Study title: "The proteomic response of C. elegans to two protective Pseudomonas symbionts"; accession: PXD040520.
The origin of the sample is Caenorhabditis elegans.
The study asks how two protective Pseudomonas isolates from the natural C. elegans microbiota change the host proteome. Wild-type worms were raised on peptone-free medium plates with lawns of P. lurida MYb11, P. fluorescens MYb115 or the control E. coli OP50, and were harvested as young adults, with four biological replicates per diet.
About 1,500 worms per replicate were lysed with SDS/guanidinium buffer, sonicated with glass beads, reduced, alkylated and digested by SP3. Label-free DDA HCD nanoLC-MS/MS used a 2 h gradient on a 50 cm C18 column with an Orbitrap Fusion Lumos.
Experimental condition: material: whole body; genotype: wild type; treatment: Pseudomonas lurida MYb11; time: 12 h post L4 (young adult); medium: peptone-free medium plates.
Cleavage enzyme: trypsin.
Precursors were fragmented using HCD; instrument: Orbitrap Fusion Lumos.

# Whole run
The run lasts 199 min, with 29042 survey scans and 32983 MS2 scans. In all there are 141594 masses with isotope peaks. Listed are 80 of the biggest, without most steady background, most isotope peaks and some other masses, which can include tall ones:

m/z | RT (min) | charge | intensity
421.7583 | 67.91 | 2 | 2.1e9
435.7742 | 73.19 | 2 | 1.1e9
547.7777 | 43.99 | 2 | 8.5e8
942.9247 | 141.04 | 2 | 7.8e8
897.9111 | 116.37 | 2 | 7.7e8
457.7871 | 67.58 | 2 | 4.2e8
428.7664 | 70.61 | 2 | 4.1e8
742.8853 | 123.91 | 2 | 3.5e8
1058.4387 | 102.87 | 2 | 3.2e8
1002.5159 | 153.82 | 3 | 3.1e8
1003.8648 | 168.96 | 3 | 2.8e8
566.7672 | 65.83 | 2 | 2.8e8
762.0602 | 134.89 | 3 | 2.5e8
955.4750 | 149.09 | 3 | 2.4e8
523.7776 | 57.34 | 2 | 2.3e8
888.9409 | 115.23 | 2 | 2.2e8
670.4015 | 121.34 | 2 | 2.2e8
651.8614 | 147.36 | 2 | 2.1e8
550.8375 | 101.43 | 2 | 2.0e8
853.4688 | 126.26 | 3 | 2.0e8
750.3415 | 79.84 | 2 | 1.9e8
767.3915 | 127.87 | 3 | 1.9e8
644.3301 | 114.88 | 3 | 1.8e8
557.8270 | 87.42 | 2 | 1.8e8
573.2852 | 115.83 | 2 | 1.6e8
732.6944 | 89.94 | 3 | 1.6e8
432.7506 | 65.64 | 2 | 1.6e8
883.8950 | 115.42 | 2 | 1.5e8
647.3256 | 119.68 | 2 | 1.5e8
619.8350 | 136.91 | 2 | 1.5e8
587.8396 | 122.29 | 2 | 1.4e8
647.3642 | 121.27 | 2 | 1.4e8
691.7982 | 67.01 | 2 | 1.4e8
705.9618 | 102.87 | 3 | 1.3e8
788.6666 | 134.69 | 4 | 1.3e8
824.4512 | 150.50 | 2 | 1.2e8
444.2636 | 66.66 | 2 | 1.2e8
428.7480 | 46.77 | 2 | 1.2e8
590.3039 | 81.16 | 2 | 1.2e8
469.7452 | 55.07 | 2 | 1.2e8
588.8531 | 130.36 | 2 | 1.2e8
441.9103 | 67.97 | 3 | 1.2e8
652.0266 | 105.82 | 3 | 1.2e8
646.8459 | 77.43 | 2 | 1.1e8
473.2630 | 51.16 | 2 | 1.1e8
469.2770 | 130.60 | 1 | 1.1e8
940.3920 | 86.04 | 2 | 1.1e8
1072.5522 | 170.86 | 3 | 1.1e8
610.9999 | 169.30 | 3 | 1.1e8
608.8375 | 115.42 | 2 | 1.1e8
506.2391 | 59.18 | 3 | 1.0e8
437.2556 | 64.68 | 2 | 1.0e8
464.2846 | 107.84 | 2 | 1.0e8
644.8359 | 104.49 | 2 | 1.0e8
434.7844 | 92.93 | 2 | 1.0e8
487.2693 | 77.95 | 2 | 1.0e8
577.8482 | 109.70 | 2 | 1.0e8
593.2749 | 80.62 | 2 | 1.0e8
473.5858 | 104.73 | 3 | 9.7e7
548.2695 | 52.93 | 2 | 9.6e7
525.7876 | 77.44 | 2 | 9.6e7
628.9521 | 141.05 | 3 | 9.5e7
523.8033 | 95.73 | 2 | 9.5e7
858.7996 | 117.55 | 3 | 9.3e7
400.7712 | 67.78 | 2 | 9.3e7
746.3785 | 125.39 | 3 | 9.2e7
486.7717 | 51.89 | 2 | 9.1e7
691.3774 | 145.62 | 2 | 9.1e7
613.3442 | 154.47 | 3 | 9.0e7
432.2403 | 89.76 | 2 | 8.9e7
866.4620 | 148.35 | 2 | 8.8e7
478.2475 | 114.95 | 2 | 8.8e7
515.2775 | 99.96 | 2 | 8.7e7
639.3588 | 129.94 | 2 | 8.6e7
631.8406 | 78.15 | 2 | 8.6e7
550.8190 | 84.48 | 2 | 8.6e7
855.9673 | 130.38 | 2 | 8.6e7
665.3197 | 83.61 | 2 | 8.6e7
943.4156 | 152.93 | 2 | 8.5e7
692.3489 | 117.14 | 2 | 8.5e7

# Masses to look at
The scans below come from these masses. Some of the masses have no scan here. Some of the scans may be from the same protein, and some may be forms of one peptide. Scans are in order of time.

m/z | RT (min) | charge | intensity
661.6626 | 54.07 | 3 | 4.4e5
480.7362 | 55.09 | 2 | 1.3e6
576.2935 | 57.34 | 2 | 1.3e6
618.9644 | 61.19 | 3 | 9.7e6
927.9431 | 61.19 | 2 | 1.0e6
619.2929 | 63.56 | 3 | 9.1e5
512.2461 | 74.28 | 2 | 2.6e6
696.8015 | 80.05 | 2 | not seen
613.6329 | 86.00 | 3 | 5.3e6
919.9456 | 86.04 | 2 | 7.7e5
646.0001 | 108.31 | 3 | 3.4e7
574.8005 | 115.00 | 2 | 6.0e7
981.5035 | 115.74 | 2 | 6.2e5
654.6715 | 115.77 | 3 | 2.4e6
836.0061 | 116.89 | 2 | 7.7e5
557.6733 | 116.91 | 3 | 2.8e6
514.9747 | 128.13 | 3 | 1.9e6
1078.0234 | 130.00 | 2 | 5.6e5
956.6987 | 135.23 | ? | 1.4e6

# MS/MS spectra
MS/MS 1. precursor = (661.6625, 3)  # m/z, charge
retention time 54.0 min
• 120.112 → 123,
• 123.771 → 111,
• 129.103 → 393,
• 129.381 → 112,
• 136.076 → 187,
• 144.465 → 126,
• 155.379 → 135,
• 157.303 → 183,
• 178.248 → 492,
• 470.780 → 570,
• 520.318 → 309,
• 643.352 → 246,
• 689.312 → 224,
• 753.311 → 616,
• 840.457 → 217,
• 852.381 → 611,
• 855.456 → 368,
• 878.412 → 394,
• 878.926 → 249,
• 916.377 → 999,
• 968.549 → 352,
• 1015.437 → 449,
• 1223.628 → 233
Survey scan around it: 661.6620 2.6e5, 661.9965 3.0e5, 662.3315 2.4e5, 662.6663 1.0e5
Peptide call: KVSGPKEEIVYSM[Oxidation]ENEK
Match confidence: good
From: Vitellogenin-3 (vit-3, Q9N4J2) (or a close relative)
Labelled peaks: 753.311 y6, 916.377 y7, 1015.437 y8, 878.412 y15²⁺, 855.456 b8, 968.549 b9, 129.103 y1-H2O, 689.312 y6-CH4SO, 852.381 y7-CH4SO, 136.076 Imm-Y

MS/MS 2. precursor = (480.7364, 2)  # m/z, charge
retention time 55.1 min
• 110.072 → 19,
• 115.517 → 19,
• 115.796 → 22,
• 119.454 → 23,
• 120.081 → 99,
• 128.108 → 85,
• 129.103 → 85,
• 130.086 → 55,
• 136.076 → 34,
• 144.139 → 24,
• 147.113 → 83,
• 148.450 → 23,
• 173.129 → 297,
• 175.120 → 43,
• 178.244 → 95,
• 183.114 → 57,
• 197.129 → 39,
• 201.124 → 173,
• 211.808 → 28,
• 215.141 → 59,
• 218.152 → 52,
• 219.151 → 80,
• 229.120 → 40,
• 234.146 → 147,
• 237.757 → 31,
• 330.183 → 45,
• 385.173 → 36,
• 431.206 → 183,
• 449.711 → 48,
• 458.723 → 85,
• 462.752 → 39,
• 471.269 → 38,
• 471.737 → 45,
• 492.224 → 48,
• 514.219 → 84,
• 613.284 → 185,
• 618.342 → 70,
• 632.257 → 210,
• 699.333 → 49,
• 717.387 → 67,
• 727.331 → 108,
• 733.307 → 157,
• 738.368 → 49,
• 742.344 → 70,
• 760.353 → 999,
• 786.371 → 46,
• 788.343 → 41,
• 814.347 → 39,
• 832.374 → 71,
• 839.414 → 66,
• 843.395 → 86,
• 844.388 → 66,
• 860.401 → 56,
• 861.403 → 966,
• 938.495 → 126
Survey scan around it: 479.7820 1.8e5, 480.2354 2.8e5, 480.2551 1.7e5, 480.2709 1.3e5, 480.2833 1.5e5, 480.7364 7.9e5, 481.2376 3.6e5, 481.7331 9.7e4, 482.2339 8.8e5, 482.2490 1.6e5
Peptide call: VTFVEESK, carrying a sodium ion in place of a proton (+21.982 Da) at an undetermined site
Match confidence: good
From: Vitellogenin-3 (vit-3, Q9N4J2) (or a close relative)
Labelled peaks: 147.113 y1, 234.146 y2, 385.173 y3, 514.219 y4, 613.284 y5, 760.353 y6, 861.403 y7, 431.206 y7²⁺, 201.124 b2, 727.331 b6, 129.103 y1-H2O, 130.086 y1-NH3, 742.344 y6-H2O, 843.395 y7-H2O, 183.114 b2-H2O, 330.183 b3-H2O, 173.129 a2, 699.333 a6, 471.737 parent-H2O²⁺, 229.120 VE internal, 120.081 Imm-F

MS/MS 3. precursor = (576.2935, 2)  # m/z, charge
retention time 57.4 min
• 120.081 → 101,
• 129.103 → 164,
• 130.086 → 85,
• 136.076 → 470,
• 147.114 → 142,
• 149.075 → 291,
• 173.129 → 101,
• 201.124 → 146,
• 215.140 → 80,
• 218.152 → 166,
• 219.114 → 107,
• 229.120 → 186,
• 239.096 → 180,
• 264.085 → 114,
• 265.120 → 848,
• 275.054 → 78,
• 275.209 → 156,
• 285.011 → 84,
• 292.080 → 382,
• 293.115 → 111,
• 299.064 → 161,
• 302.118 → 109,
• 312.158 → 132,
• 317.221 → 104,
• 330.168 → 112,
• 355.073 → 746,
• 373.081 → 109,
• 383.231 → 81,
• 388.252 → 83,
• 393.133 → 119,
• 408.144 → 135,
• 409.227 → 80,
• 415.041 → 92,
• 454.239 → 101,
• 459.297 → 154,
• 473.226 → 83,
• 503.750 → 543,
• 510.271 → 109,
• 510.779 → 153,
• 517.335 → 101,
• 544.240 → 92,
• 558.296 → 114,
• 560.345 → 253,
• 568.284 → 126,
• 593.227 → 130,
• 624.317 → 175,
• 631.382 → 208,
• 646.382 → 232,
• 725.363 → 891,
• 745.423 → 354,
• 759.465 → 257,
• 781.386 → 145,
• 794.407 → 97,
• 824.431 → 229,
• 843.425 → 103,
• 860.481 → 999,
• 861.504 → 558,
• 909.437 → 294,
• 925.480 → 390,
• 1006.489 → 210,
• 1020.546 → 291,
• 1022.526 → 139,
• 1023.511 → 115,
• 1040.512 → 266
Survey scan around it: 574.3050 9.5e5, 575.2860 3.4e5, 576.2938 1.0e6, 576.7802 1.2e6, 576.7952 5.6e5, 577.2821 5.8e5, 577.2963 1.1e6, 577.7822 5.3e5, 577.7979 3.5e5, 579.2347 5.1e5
Peptide call: MC[Carbamidomethyl]TIEELKK
Match confidence: good
From: Vitellogenin-3 (vit-3, Q9N4J2) (or a close relative)
Labelled peaks: 147.114 y1, 275.209 y2, 517.335 y4, 646.382 y5, 759.465 y6, 1020.546 y8, 510.779 y8²⁺, 292.080 b2, 393.133 b3, 129.103 y1-H2O, 130.086 y1-NH3, 264.085 a2

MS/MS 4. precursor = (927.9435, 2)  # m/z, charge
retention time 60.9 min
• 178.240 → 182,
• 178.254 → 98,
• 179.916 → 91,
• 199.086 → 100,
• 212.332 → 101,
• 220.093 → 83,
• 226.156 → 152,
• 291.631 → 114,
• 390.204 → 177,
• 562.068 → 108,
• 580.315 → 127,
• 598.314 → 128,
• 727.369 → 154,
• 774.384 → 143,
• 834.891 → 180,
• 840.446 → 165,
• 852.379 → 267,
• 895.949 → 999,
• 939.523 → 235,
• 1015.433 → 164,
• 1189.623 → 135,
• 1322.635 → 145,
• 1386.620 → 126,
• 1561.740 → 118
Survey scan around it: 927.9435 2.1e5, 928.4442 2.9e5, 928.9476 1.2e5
Relative to scan 1, the neutral mass is about 128.09 Da lighter. Shared peaks include scan 1's y8. Moved by the same mass: scan 1's b8 to 727.369 (b7 here), b9 to 840.446 (b8 here).
Peptide call: VSGPKEEIVYSM[Oxidation]ENEK
Match confidence: firm
From: Vitellogenin-3 (vit-3, Q9N4J2) (or a close relative)
Labelled peaks: 390.204 y3, 1015.433 y8, 1386.620 y11, 834.891 y14²⁺, 598.314 b6, 727.369 b7, 840.446 b8, 939.523 b9, 1189.623 b11, 852.379 y7-CH4SO, 580.315 b6-H2O, 1561.740 b14-H2O, 895.949 parent-CH4SO²⁺

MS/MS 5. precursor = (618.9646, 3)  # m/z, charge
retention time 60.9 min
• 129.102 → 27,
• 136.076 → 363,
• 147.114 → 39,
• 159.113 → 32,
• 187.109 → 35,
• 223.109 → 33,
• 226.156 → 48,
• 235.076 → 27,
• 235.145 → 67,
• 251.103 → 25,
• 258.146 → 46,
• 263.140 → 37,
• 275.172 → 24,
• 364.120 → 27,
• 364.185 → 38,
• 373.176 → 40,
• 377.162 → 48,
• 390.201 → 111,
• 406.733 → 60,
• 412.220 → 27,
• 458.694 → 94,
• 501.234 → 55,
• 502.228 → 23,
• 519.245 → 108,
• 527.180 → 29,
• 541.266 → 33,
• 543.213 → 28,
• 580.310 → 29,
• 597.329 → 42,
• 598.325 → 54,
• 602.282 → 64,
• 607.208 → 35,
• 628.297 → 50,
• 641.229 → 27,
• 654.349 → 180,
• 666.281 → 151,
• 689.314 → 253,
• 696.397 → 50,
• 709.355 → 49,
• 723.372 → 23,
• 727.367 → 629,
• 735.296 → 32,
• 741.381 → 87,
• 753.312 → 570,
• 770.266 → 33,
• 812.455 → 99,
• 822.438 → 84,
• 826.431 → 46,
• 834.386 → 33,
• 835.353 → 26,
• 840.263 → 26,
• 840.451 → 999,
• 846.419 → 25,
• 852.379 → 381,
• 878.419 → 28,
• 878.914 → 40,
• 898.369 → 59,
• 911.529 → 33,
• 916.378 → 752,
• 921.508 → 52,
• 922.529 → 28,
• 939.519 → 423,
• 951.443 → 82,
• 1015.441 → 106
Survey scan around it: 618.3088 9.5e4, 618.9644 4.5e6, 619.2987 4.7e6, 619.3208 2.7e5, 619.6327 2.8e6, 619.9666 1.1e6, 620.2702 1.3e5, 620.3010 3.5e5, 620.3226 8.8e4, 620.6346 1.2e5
Same neutral mass as scan 4, in a different charge state and at about the same time. The peaks in common include scan 4's b6, b7, b8, b9, y3 and y8.
Peptide call: VSGPKEEIVYSM[Oxidation]ENEK
Match confidence: firm
From: Vitellogenin-3 (vit-3, Q9N4J2) (or a close relative)
Labelled peaks: 147.114 y1, 390.201 y3, 519.245 y4, 666.281 y5, 753.312 y6, 377.162 y6²⁺, 916.378 y7, 458.694 y7²⁺, 1015.441 y8, 878.419 y15²⁺, 187.109 b2, 235.145 b5²⁺, 598.325 b6, 727.367 b7, 364.185 b7²⁺, 840.451 b8, 939.519 b9, 129.102 y1-H2O, 258.146 y2-H2O, 373.176 y3-NH3, 501.234 y4-H2O, 602.282 y5-CH4SO, 689.314 y6-CH4SO, 735.296 y6-H2O, 852.379 y7-CH4SO, 898.369 y7-H2O, 951.443 y8-CH4SO, 846.419 y15-CH4SO²⁺, 580.310 b6-H2O, 709.355 b7-H2O, 822.438 b8-H2O, 412.220 b8-NH3²⁺, 921.508 b9-H2O, 159.113 a2, 812.455 a8, 911.529 a9, 223.109 YS-CO internal, 226.156 PK internal, 235.076 SM[Oxidation] internal, 251.103 YS internal, 263.140 VY internal, 364.120 SM[Oxidation]E internal, 527.180 YSM[Oxidation]E internal, 597.329 PKEEI internal, 696.397 PKEEIV internal, 136.076 Imm-Y, 878.914 y15²⁺ M+1

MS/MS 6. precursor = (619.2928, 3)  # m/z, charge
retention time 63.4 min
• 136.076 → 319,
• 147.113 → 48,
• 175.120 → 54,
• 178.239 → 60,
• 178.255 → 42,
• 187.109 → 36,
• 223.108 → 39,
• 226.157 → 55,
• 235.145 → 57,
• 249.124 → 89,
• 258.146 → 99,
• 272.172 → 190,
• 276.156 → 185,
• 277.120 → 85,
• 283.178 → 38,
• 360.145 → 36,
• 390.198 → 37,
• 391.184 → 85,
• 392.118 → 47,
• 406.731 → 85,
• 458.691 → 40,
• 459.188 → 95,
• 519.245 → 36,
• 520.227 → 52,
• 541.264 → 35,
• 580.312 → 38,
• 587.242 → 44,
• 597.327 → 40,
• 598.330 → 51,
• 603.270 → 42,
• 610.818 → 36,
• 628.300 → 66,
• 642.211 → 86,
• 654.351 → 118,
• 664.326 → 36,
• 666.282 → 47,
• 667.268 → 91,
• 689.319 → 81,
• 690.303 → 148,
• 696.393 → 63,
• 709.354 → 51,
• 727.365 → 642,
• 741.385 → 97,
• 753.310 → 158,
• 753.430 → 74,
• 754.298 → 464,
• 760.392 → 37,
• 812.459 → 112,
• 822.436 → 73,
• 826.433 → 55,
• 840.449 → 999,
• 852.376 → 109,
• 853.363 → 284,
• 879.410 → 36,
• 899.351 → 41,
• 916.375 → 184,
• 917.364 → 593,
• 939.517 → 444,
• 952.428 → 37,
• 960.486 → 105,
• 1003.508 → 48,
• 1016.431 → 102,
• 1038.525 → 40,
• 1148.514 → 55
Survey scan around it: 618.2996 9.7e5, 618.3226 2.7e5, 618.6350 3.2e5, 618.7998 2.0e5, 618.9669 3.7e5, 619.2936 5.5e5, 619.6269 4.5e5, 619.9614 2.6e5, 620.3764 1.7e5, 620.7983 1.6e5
Compared with scan 4, the neutral mass is about 0.98 Da heavier. Recurring here: that scan's b7, b8 and b9. Moved by the same mass: scan 4's y3 to 391.184, y8 to 1016.431.
Peptide call: VSGPKEEIVYSM[Oxidation]EN[Deamidated]EK
Match confidence: firm
From: Vitellogenin-3 (vit-3, Q9N4J2) (or a close relative)
Labelled peaks: 147.113 y1, 276.156 y2, 391.184 y3, 520.227 y4, 667.268 y5, 754.298 y6, 917.364 y7, 459.188 y7²⁺, 1016.431 y8, 187.109 b2, 235.145 b5²⁺, 598.330 b6, 727.365 b7, 840.449 b8, 939.517 b9, 258.146 y2-H2O, 690.303 y6-CH4SO, 853.363 y7-CH4SO, 899.351 y7-H2O, 952.428 y8-CH4SO, 580.312 b6-H2O, 709.354 b7-H2O, 822.436 b8-H2O, 812.459 a8, 226.157 PK internal, 283.178 GPK internal, 597.327 PKEEI internal, 696.393 PKEEIV internal, 136.076 Imm-Y

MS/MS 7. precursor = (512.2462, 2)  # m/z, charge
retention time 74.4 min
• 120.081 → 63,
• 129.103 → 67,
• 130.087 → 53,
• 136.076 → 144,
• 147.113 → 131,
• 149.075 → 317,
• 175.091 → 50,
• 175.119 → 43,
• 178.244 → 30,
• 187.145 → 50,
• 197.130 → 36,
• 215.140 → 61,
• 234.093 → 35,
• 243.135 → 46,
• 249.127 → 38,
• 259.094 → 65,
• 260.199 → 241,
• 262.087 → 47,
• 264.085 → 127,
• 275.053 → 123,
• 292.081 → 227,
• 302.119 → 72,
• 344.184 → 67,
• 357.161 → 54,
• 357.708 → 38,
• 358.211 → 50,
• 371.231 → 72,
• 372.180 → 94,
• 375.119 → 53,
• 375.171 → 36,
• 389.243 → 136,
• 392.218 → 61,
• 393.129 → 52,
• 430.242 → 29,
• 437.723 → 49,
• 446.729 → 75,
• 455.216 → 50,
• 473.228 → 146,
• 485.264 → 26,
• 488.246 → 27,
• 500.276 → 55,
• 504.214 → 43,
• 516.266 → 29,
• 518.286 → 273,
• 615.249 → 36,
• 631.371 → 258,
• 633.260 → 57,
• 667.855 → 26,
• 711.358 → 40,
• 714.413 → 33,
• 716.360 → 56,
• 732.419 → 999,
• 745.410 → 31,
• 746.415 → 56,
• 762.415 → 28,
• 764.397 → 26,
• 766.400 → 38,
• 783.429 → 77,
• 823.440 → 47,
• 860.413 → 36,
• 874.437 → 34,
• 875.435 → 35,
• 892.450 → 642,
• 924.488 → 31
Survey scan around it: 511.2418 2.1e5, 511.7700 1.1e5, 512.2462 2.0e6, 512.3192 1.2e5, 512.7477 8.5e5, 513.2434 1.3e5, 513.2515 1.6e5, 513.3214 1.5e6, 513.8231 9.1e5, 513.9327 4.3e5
Relative to scan 3, the neutral mass is about 128.09 Da lighter. Recurring here: that scan's b2, b3 and y1. Moved by the same mass, divided by the ion's charge: scan 3's y4 to 389.243 (y3 here), y5 to 518.286 (y4 here), y6 to 631.371 (y5 here), y8 to 892.450 (y7 here), y8²⁺ to 446.729 (y7²⁺ here).
Peptide call: MC[Carbamidomethyl]TIEELK
Match confidence: firm
From: Vitellogenin-3 (vit-3, Q9N4J2) (or a close relative)
Labelled peaks: 147.113 y1, 260.199 y2, 389.243 y3, 518.286 y4, 631.371 y5, 732.419 y6, 892.450 y7, 446.729 y7²⁺, 292.081 b2, 393.129 b3, 129.103 y1-H2O, 130.087 y1-NH3, 371.231 y3-H2O, 500.276 y4-H2O, 714.413 y6-H2O, 357.708 y6-H2O²⁺, 874.437 y7-H2O, 437.723 y7-H2O²⁺, 375.119 b3-H2O, 264.085 a2, 187.145 TI-CO internal, 197.130 TI-H2O internal, 215.140 TI internal, 234.093 C[Carbamidomethyl]T-CO internal, 243.135 IE internal, 259.094 EE internal, 262.087 C[Carbamidomethyl]T internal, 344.184 TIE internal, 357.161 C[Carbamidomethyl]TI-H2O internal, 372.180 IEE internal, 375.171 C[Carbamidomethyl]TI internal, 473.228 TIEE internal, 485.264 IEEL internal, 504.214 C[Carbamidomethyl]TIE internal, 875.435 y7-H2O M+1

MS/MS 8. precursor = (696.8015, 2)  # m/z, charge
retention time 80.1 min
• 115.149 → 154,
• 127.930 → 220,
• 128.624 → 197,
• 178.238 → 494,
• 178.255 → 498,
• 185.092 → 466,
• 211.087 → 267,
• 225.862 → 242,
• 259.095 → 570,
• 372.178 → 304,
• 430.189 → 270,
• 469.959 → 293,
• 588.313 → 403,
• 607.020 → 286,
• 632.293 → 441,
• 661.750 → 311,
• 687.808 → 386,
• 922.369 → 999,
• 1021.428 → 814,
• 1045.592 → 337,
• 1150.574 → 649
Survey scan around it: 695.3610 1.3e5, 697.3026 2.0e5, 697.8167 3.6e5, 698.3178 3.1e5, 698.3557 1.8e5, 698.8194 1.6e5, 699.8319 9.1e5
Peptide call: EEIVYSMENEK with a sodium ion in place of a proton (+21.982 Da) (unlocalised)
Match confidence: tentative
From: Vitellogenin-3 (vit-3, Q9N4J2) (or a close relative), if the peptide is right
Labelled peaks: 922.369 y7, 1021.428 y8, 632.293 y10²⁺, 259.095 b2, 372.178 b3, 687.808 parent-H2O²⁺

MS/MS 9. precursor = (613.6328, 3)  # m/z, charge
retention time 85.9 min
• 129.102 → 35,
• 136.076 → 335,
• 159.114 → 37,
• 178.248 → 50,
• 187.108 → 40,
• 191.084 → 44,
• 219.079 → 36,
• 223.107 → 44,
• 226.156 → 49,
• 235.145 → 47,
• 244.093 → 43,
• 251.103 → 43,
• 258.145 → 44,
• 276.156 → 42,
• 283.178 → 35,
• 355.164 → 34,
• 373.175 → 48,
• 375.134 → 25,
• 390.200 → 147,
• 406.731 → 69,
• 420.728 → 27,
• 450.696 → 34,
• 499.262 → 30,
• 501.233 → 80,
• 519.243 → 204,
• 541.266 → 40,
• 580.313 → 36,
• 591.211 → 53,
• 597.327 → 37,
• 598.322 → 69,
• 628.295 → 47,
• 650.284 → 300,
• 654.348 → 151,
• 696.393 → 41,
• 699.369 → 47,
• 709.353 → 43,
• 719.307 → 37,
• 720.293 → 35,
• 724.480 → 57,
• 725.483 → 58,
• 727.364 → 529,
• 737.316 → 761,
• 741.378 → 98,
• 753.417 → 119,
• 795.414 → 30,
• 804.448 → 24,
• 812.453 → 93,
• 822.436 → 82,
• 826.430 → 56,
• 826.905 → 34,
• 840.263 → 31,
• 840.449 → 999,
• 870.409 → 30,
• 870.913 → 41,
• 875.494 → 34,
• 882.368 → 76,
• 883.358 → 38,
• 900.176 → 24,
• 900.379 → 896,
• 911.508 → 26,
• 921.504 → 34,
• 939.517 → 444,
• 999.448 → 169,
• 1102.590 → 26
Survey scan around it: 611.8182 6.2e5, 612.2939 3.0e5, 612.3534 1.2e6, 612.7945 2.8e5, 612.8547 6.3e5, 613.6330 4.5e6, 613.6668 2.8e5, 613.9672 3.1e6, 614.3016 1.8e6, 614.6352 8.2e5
Compared with scan 5, this peptide measures about 16.00 Da lighter. Recurring here: that scan's b2, b5²⁺, b6, b7, b8, b9, y3 and y4. Moved by the same mass, divided by the ion's charge: that scan's y5 to 650.284, y6 to 737.316, y7 to 900.379, y7²⁺ to 450.696, y8 to 999.448.
Peptide call: VSGPKEEIVYSMENEK
Match confidence: firm
From: Vitellogenin-3 (vit-3, Q9N4J2) (or a close relative)
Labelled peaks: 276.156 y2, 390.200 y3, 519.243 y4, 650.284 y5, 737.316 y6, 900.379 y7, 450.696 y7²⁺, 999.448 y8, 826.905 y14²⁺, 870.409 y15²⁺, 187.108 b2, 235.145 b5²⁺, 598.322 b6, 727.364 b7, 840.449 b8, 420.728 b8²⁺, 939.517 b9, 1102.590 b10, 129.102 y1-H2O, 258.145 y2-H2O, 373.175 y3-NH3, 501.233 y4-H2O, 719.307 y6-H2O, 720.293 y6-NH3, 882.368 y7-H2O, 883.358 y7-NH3, 580.313 b6-H2O, 709.353 b7-H2O, 822.436 b8-H2O, 921.504 b9-H2O, 159.114 a2, 699.369 a7, 812.453 a8, 191.084 SM-CO internal, 219.079 SM internal, 223.107 YS-CO internal, 226.156 PK internal, 244.093 EN internal, 251.103 YS internal, 283.178 GPK internal, 375.134 MEN internal, 597.327 PKEEI internal, 696.393 PKEEIV internal, 136.076 Imm-Y, 870.913 y15²⁺ M+1

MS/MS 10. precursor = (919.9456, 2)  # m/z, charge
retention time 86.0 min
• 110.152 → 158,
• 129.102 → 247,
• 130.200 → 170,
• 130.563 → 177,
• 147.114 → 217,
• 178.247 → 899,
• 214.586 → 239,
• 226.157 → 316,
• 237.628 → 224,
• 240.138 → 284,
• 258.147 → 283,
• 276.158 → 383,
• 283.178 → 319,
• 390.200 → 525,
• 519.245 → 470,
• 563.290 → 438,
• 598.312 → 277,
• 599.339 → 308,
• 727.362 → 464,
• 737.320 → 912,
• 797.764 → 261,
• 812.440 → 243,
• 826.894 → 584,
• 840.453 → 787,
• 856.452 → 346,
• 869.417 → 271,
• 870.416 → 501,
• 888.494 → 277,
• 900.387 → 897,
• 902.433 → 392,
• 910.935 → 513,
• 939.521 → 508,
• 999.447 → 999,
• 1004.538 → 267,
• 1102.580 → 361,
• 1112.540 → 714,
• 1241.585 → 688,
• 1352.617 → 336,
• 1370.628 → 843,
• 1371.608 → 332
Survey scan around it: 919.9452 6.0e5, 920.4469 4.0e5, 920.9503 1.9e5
The same neutral mass as scan 9, at another charge and at about the same time. Recurring here: that scan's y2, y3, y4, y6, y7, y8, y14²⁺ and y15²⁺.
Peptide call: VSGPKEEIVYSMENEK
Match confidence: firm
From: Vitellogenin-3 (vit-3, Q9N4J2) (or a close relative)
Labelled peaks: 147.114 y1, 276.158 y2, 390.200 y3, 519.245 y4, 737.320 y6, 900.387 y7, 999.447 y8, 1112.540 y9, 1241.585 y10, 1370.628 y11, 826.894 y14²⁺, 870.416 y15²⁺, 598.312 b6, 727.362 b7, 840.453 b8, 939.521 b9, 1102.580 b10, 129.102 y1-H2O, 258.147 y2-H2O, 1352.617 y11-H2O, 910.935 parent-H2O²⁺, 226.157 PK internal, 283.178 GPK internal

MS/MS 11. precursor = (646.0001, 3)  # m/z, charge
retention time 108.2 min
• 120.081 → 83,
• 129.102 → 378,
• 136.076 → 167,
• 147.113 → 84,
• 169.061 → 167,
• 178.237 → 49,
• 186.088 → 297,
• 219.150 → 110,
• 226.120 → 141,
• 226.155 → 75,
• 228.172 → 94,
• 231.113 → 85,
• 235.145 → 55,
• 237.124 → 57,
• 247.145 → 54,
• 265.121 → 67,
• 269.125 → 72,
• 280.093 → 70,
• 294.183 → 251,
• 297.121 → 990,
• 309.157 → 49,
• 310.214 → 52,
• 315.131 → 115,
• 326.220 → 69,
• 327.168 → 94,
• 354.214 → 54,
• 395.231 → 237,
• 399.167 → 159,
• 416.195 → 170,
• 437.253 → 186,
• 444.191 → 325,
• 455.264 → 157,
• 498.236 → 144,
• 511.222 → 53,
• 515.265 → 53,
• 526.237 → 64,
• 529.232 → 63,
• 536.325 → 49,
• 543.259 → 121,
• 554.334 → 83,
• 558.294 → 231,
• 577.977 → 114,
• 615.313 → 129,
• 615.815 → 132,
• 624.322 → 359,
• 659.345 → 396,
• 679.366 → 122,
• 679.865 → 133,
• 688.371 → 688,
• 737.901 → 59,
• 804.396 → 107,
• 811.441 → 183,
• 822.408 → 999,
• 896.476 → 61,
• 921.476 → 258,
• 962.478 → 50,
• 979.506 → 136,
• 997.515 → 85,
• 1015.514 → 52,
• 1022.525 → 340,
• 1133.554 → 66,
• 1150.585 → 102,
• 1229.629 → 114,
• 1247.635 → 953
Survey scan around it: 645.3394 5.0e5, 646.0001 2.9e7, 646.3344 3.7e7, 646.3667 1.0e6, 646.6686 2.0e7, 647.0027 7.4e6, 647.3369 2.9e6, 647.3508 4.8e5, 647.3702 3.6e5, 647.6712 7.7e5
Peptide call: EGQFVKPQTVYTYTFK
Match confidence: firm
From: Vitellogenin-3 (vit-3, Q9N4J2) (or a close relative)
Labelled peaks: 147.113 y1, 294.183 y2, 395.231 y3, 558.294 y4, 659.345 y5, 822.408 y6, 921.476 y7, 1022.525 y8, 1150.585 y9, 1247.635 y10, 624.322 y10²⁺, 688.371 y11²⁺, 737.901 y12²⁺, 811.441 y13²⁺, 315.131 b3, 129.102 y1-H2O, 804.396 y6-H2O, 1133.554 y9-NH3, 1229.629 y10-H2O, 615.313 y10-H2O²⁺, 615.815 y10-NH3²⁺, 679.366 y11-H2O²⁺, 169.061 b2-H2O, 297.121 b3-H2O, 444.191 b4-H2O, 543.259 b5-H2O, 896.476 b8-H2O, 997.515 b9-H2O, 186.088 GQ internal, 219.150 FV-CO internal, 226.120 PQ internal, 226.155 KP internal, 228.172 VK internal, 237.124 YT-CO internal, 247.145 FV internal, 265.121 YT internal, 309.157 PQT-H2O internal, 327.168 PQT internal, 354.214 KPQ internal, 455.264 KPQT internal, 529.232 YTYT internal, 120.081 Imm-F, 136.076 Imm-Y, 679.865 y11-H2O²⁺ M+1

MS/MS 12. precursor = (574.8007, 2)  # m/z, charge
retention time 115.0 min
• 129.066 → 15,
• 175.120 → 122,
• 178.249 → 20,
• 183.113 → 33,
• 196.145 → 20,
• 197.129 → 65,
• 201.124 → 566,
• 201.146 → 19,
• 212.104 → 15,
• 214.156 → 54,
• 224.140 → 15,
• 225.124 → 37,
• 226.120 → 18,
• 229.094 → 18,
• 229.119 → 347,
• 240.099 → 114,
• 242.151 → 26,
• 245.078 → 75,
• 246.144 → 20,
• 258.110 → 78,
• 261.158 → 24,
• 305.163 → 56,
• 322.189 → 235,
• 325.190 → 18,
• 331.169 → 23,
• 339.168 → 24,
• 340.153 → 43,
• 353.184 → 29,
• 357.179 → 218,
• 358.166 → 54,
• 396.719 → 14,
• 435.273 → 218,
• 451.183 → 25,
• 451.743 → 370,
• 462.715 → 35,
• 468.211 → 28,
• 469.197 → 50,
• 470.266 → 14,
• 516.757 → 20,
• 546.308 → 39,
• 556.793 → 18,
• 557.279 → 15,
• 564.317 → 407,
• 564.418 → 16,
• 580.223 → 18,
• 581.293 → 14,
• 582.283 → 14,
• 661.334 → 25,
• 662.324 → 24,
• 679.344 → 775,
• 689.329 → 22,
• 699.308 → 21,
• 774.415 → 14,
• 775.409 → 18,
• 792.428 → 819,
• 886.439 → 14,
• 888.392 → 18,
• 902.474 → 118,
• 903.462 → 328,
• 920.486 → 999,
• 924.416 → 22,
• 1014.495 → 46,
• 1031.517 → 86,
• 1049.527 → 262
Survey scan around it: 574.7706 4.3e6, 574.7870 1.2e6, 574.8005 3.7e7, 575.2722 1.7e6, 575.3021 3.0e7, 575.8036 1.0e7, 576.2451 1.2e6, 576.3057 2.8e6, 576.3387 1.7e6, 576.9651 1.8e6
Peptide call: VEQLDEIFR
Match confidence: firm
From: Vitellogenin-3 (vit-3, Q9N4J2)
Labelled peaks: 175.120 y1, 322.189 y2, 435.273 y3, 564.317 y4, 679.344 y5, 792.428 y6, 396.719 y6²⁺, 920.486 y7, 1049.527 y8, 229.119 b2, 357.179 b3, 470.266 b4, 305.163 y2-NH3, 546.308 y4-H2O, 661.334 y5-H2O, 662.324 y5-NH3, 331.169 y5-H2O²⁺, 774.415 y6-H2O, 775.409 y6-NH3, 902.474 y7-H2O, 903.462 y7-NH3, 451.743 y7-H2O²⁺, 1031.517 y8-H2O, 516.757 y8-NH3²⁺, 339.168 b3-H2O, 340.153 b3-NH3, 201.124 a2, 214.156 QL-CO internal, 240.099 EQ-H2O internal, 242.151 QL internal, 245.078 DE internal, 258.110 EQ internal, 358.166 LDE internal

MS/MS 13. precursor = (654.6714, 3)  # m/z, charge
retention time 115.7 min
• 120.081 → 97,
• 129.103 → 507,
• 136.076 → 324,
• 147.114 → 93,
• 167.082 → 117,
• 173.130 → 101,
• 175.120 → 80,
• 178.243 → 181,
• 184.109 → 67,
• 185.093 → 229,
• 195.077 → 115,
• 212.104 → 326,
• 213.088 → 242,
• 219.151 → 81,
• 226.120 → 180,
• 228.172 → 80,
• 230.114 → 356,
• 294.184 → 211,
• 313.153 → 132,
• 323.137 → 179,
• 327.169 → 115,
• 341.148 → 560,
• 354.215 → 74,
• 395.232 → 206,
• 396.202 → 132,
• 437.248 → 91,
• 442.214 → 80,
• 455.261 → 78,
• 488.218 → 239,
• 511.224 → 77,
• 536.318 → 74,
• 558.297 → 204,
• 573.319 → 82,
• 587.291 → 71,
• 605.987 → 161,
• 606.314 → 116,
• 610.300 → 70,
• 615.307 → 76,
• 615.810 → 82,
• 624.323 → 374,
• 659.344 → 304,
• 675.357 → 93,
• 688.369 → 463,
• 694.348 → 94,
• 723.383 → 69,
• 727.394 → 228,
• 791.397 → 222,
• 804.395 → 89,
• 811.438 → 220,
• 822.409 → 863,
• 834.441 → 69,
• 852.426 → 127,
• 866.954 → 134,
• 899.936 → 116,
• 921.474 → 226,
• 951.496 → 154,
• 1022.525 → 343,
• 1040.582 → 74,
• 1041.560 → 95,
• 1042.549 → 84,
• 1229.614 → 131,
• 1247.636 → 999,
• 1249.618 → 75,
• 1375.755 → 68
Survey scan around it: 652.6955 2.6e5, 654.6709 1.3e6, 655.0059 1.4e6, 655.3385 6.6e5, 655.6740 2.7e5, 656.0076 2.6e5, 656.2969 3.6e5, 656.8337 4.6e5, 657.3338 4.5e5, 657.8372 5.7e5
Relative to scan 11, this peptide measures about 26.01 Da heavier. Recurring here: that scan's y5, y6, y7, y8, y10, y10²⁺, y11²⁺ and y13²⁺. Shifted by that mass: scan 11's b3 to 341.148.
Peptide call: [Delta:H(2)C(2)]-EGQFVKPQTVYTYTFK
Match confidence: good
From: Vitellogenin-3 (vit-3, Q9N4J2) (or a close relative)
Labelled peaks: 147.114 y1, 294.184 y2, 395.232 y3, 558.297 y4, 659.344 y5, 822.409 y6, 921.474 y7, 1022.525 y8, 1247.636 y10, 624.323 y10²⁺, 688.369 y11²⁺, 811.438 y13²⁺, 213.088 b2, 341.148 b3, 488.218 b4, 587.291 b5, 129.103 y1-H2O, 804.395 y6-H2O, 615.810 y10-NH3²⁺, 866.954 y14-NH3²⁺, 195.077 b2-H2O, 323.137 b3-H2O, 694.348 b12-NH3²⁺, 899.936 b15-NH3²⁺, 185.093 a2, 313.153 a3, 212.104 QT-H2O internal, 226.120 PQ internal, 228.172 VK internal, 230.114 QT internal, 327.169 PQT internal, 354.215 KPQ internal, 455.261 KPQT internal, 120.081 Imm-F, 136.076 Imm-Y

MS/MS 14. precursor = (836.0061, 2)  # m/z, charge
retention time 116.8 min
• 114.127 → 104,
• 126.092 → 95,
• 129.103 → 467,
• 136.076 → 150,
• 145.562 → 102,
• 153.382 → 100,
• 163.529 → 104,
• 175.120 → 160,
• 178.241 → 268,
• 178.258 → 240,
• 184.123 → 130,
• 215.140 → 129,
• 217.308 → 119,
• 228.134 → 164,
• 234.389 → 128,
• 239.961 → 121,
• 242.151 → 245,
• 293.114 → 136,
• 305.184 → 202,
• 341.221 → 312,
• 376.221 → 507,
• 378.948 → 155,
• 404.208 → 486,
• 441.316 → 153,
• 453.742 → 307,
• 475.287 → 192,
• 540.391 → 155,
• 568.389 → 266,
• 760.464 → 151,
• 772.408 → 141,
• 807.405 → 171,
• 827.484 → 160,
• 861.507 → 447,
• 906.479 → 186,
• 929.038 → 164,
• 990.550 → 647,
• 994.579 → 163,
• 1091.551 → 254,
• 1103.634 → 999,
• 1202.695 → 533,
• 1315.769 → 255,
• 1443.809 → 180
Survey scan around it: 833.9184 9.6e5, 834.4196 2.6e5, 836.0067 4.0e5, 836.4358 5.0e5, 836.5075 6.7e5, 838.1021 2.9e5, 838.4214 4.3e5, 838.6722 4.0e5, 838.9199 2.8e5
Peptide call: KVQLVIETTLAVAGTK
Match confidence: firm
From: Vitellogenin-3 (vit-3, Q9N4J2) (or a close relative)
Labelled peaks: 305.184 y3, 376.221 y4, 475.287 y5, 760.464 y8, 861.507 y9, 990.550 y10, 1103.634 y11, 1202.695 y12, 1315.769 y13, 568.389 b5, 129.103 y1-H2O, 994.579 b9-H2O, 540.391 a5, 827.484 parent-NH3²⁺, 215.140 TL internal, 228.134 VQ internal, 242.151 QL internal, 341.221 VQL internal

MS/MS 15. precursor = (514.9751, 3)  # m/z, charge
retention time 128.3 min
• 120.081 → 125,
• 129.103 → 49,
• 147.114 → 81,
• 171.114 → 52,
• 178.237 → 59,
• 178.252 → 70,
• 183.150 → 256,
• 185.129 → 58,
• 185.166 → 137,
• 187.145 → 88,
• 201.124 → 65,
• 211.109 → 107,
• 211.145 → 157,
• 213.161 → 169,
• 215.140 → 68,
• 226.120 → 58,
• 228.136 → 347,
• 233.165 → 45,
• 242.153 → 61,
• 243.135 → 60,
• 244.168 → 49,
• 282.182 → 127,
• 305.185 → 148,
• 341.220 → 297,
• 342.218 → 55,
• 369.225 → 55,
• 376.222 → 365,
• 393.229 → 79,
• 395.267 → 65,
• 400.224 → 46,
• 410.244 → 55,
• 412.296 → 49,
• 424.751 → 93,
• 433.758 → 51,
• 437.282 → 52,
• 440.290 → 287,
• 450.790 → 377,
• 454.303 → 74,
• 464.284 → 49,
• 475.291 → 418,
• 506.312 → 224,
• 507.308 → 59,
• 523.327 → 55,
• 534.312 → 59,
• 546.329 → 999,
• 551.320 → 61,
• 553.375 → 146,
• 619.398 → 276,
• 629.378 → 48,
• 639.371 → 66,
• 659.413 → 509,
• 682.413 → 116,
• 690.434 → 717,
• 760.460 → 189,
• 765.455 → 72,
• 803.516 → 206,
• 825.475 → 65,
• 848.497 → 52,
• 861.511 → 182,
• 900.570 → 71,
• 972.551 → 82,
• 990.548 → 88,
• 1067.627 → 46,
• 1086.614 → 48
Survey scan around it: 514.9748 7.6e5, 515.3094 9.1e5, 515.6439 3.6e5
Compared with scan 14, this peptide measures about 128.09 Da lighter. Shared peaks include that scan's y3, y4, y5, y8, y9 and y10. Shifted by that mass: scan 14's b5 to 440.290 (b4 here).
Peptide call: VQLVIETTLAVAGTK
Match confidence: firm
From: Vitellogenin-3 (vit-3, Q9N4J2) (or a close relative)
Labelled peaks: 147.114 y1, 305.185 y3, 376.222 y4, 475.291 y5, 546.329 y6, 659.413 y7, 760.460 y8, 861.511 y9, 990.548 y10, 228.136 b2, 341.220 b3, 440.290 b4, 553.375 b5, 682.413 b6, 129.103 y1-H2O, 972.551 y10-H2O, 1086.614 y11-NH3, 211.109 b2-NH3, 765.455 b7-H2O, 412.296 a4, 171.114 AV internal, 185.129 LA internal, 185.166 LV-CO internal, 187.145 TL-CO internal, 213.161 LV internal, 215.140 TL internal, 242.153 QL internal, 243.135 IE internal, 454.303 QLVI internal

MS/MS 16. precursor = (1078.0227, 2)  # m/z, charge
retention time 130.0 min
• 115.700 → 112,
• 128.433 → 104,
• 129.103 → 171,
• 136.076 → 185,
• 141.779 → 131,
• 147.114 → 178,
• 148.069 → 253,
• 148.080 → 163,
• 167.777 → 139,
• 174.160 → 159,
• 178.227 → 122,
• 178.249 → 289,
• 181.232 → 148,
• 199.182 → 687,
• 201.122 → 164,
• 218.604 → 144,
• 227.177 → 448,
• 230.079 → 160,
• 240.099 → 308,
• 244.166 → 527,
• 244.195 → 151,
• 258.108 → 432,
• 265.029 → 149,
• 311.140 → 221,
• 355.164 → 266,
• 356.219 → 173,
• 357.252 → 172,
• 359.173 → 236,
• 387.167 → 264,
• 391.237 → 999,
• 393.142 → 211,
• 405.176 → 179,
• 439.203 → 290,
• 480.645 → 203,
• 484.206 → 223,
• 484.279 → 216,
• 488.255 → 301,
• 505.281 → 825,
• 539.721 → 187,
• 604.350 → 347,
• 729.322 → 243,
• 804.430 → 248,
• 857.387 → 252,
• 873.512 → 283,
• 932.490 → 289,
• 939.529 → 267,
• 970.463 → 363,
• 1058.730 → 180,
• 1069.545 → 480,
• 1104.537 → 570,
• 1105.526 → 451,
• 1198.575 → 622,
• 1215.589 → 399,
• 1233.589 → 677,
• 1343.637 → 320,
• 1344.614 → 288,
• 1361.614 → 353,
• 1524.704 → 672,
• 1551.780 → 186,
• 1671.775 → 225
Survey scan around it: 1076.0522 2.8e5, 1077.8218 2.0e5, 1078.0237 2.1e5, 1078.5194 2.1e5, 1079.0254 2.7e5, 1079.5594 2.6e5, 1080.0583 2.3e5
Peptide call: LIEQFYQQ[Deamidated]GDQAEVNPFK
Match confidence: good
From: Vitellogenin-3 (vit-3, Q9N4J2)
Labelled peaks: 147.114 y1, 391.237 y3, 505.281 y4, 604.350 y5, 804.430 y7, 932.490 y8, 1104.537 y10, 1233.589 y11, 1524.704 y13, 1671.775 y14, 227.177 b2, 356.219 b3, 484.279 b4, 129.103 y1-H2O, 488.255 y4-NH3, 1343.637 y12-H2O, 1344.614 y12-NH3, 199.182 a2, 240.099 EQ-H2O internal, 258.108 EQ internal, 311.140 FY internal, 359.173 NPF internal, 439.203 QFY internal, 136.076 Imm-Y

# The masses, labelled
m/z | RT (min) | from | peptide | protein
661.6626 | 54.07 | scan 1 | KVSGPKEEIVYSM[Oxidation]ENEK | vit-3 (or a close relative)
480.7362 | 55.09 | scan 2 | VTFVEESK plus a sodium ion in place of a proton (+21.982 Da), site not determined | vit-3 (or a close relative)
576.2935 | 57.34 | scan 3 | MC[Carbamidomethyl]TIEELKK | vit-3 (or a close relative)
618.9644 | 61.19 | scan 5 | VSGPKEEIVYSM[Oxidation]ENEK | vit-3 (or a close relative)
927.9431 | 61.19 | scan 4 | VSGPKEEIVYSM[Oxidation]ENEK | vit-3 (or a close relative)
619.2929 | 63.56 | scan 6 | VSGPKEEIVYSM[Oxidation]EN[Deamidated]EK | vit-3 (or a close relative)
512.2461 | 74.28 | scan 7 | MC[Carbamidomethyl]TIEELK | vit-3 (or a close relative)
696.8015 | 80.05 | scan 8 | EEIVYSMENEK plus a sodium ion in place of a proton (+21.982 Da), site not determined (only a guess) | vit-3 (or a close relative), if the peptide is right
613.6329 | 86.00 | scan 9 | VSGPKEEIVYSMENEK | vit-3 (or a close relative)
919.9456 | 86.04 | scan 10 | VSGPKEEIVYSMENEK | vit-3 (or a close relative)
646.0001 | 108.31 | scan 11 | EGQFVKPQTVYTYTFK | vit-3 (or a close relative)
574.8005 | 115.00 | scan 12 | VEQLDEIFR | vit-3
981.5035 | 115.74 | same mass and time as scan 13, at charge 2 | [Delta:H(2)C(2)]-EGQFVKPQTVYTYTFK | vit-3 (or a close relative)
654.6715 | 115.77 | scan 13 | [Delta:H(2)C(2)]-EGQFVKPQTVYTYTFK | vit-3 (or a close relative)
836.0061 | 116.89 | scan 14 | KVQLVIETTLAVAGTK | vit-3 (or a close relative)
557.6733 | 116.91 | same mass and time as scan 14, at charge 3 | KVQLVIETTLAVAGTK | vit-3 (or a close relative)
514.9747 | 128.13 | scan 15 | VQLVIETTLAVAGTK | vit-3 (or a close relative)
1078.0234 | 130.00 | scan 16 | LIEQFYQQ[Deamidated]GDQAEVNPFK | vit-3
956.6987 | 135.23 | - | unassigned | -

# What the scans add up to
- Scans 1, 2, 3, 4, 5, 6, 7, 9, 10, 11, 12, 13, 14, 15 and 16: 10 peptides of Vitellogenin-3 (vit-3, Q9N4J2). These scans cover residues 228-243, 274-281, 288-322, 330-338, 363-371 and 383-398 of its 1603 residues. 8 of the peptides could also come from a close relative. Scan 8 may belong here too.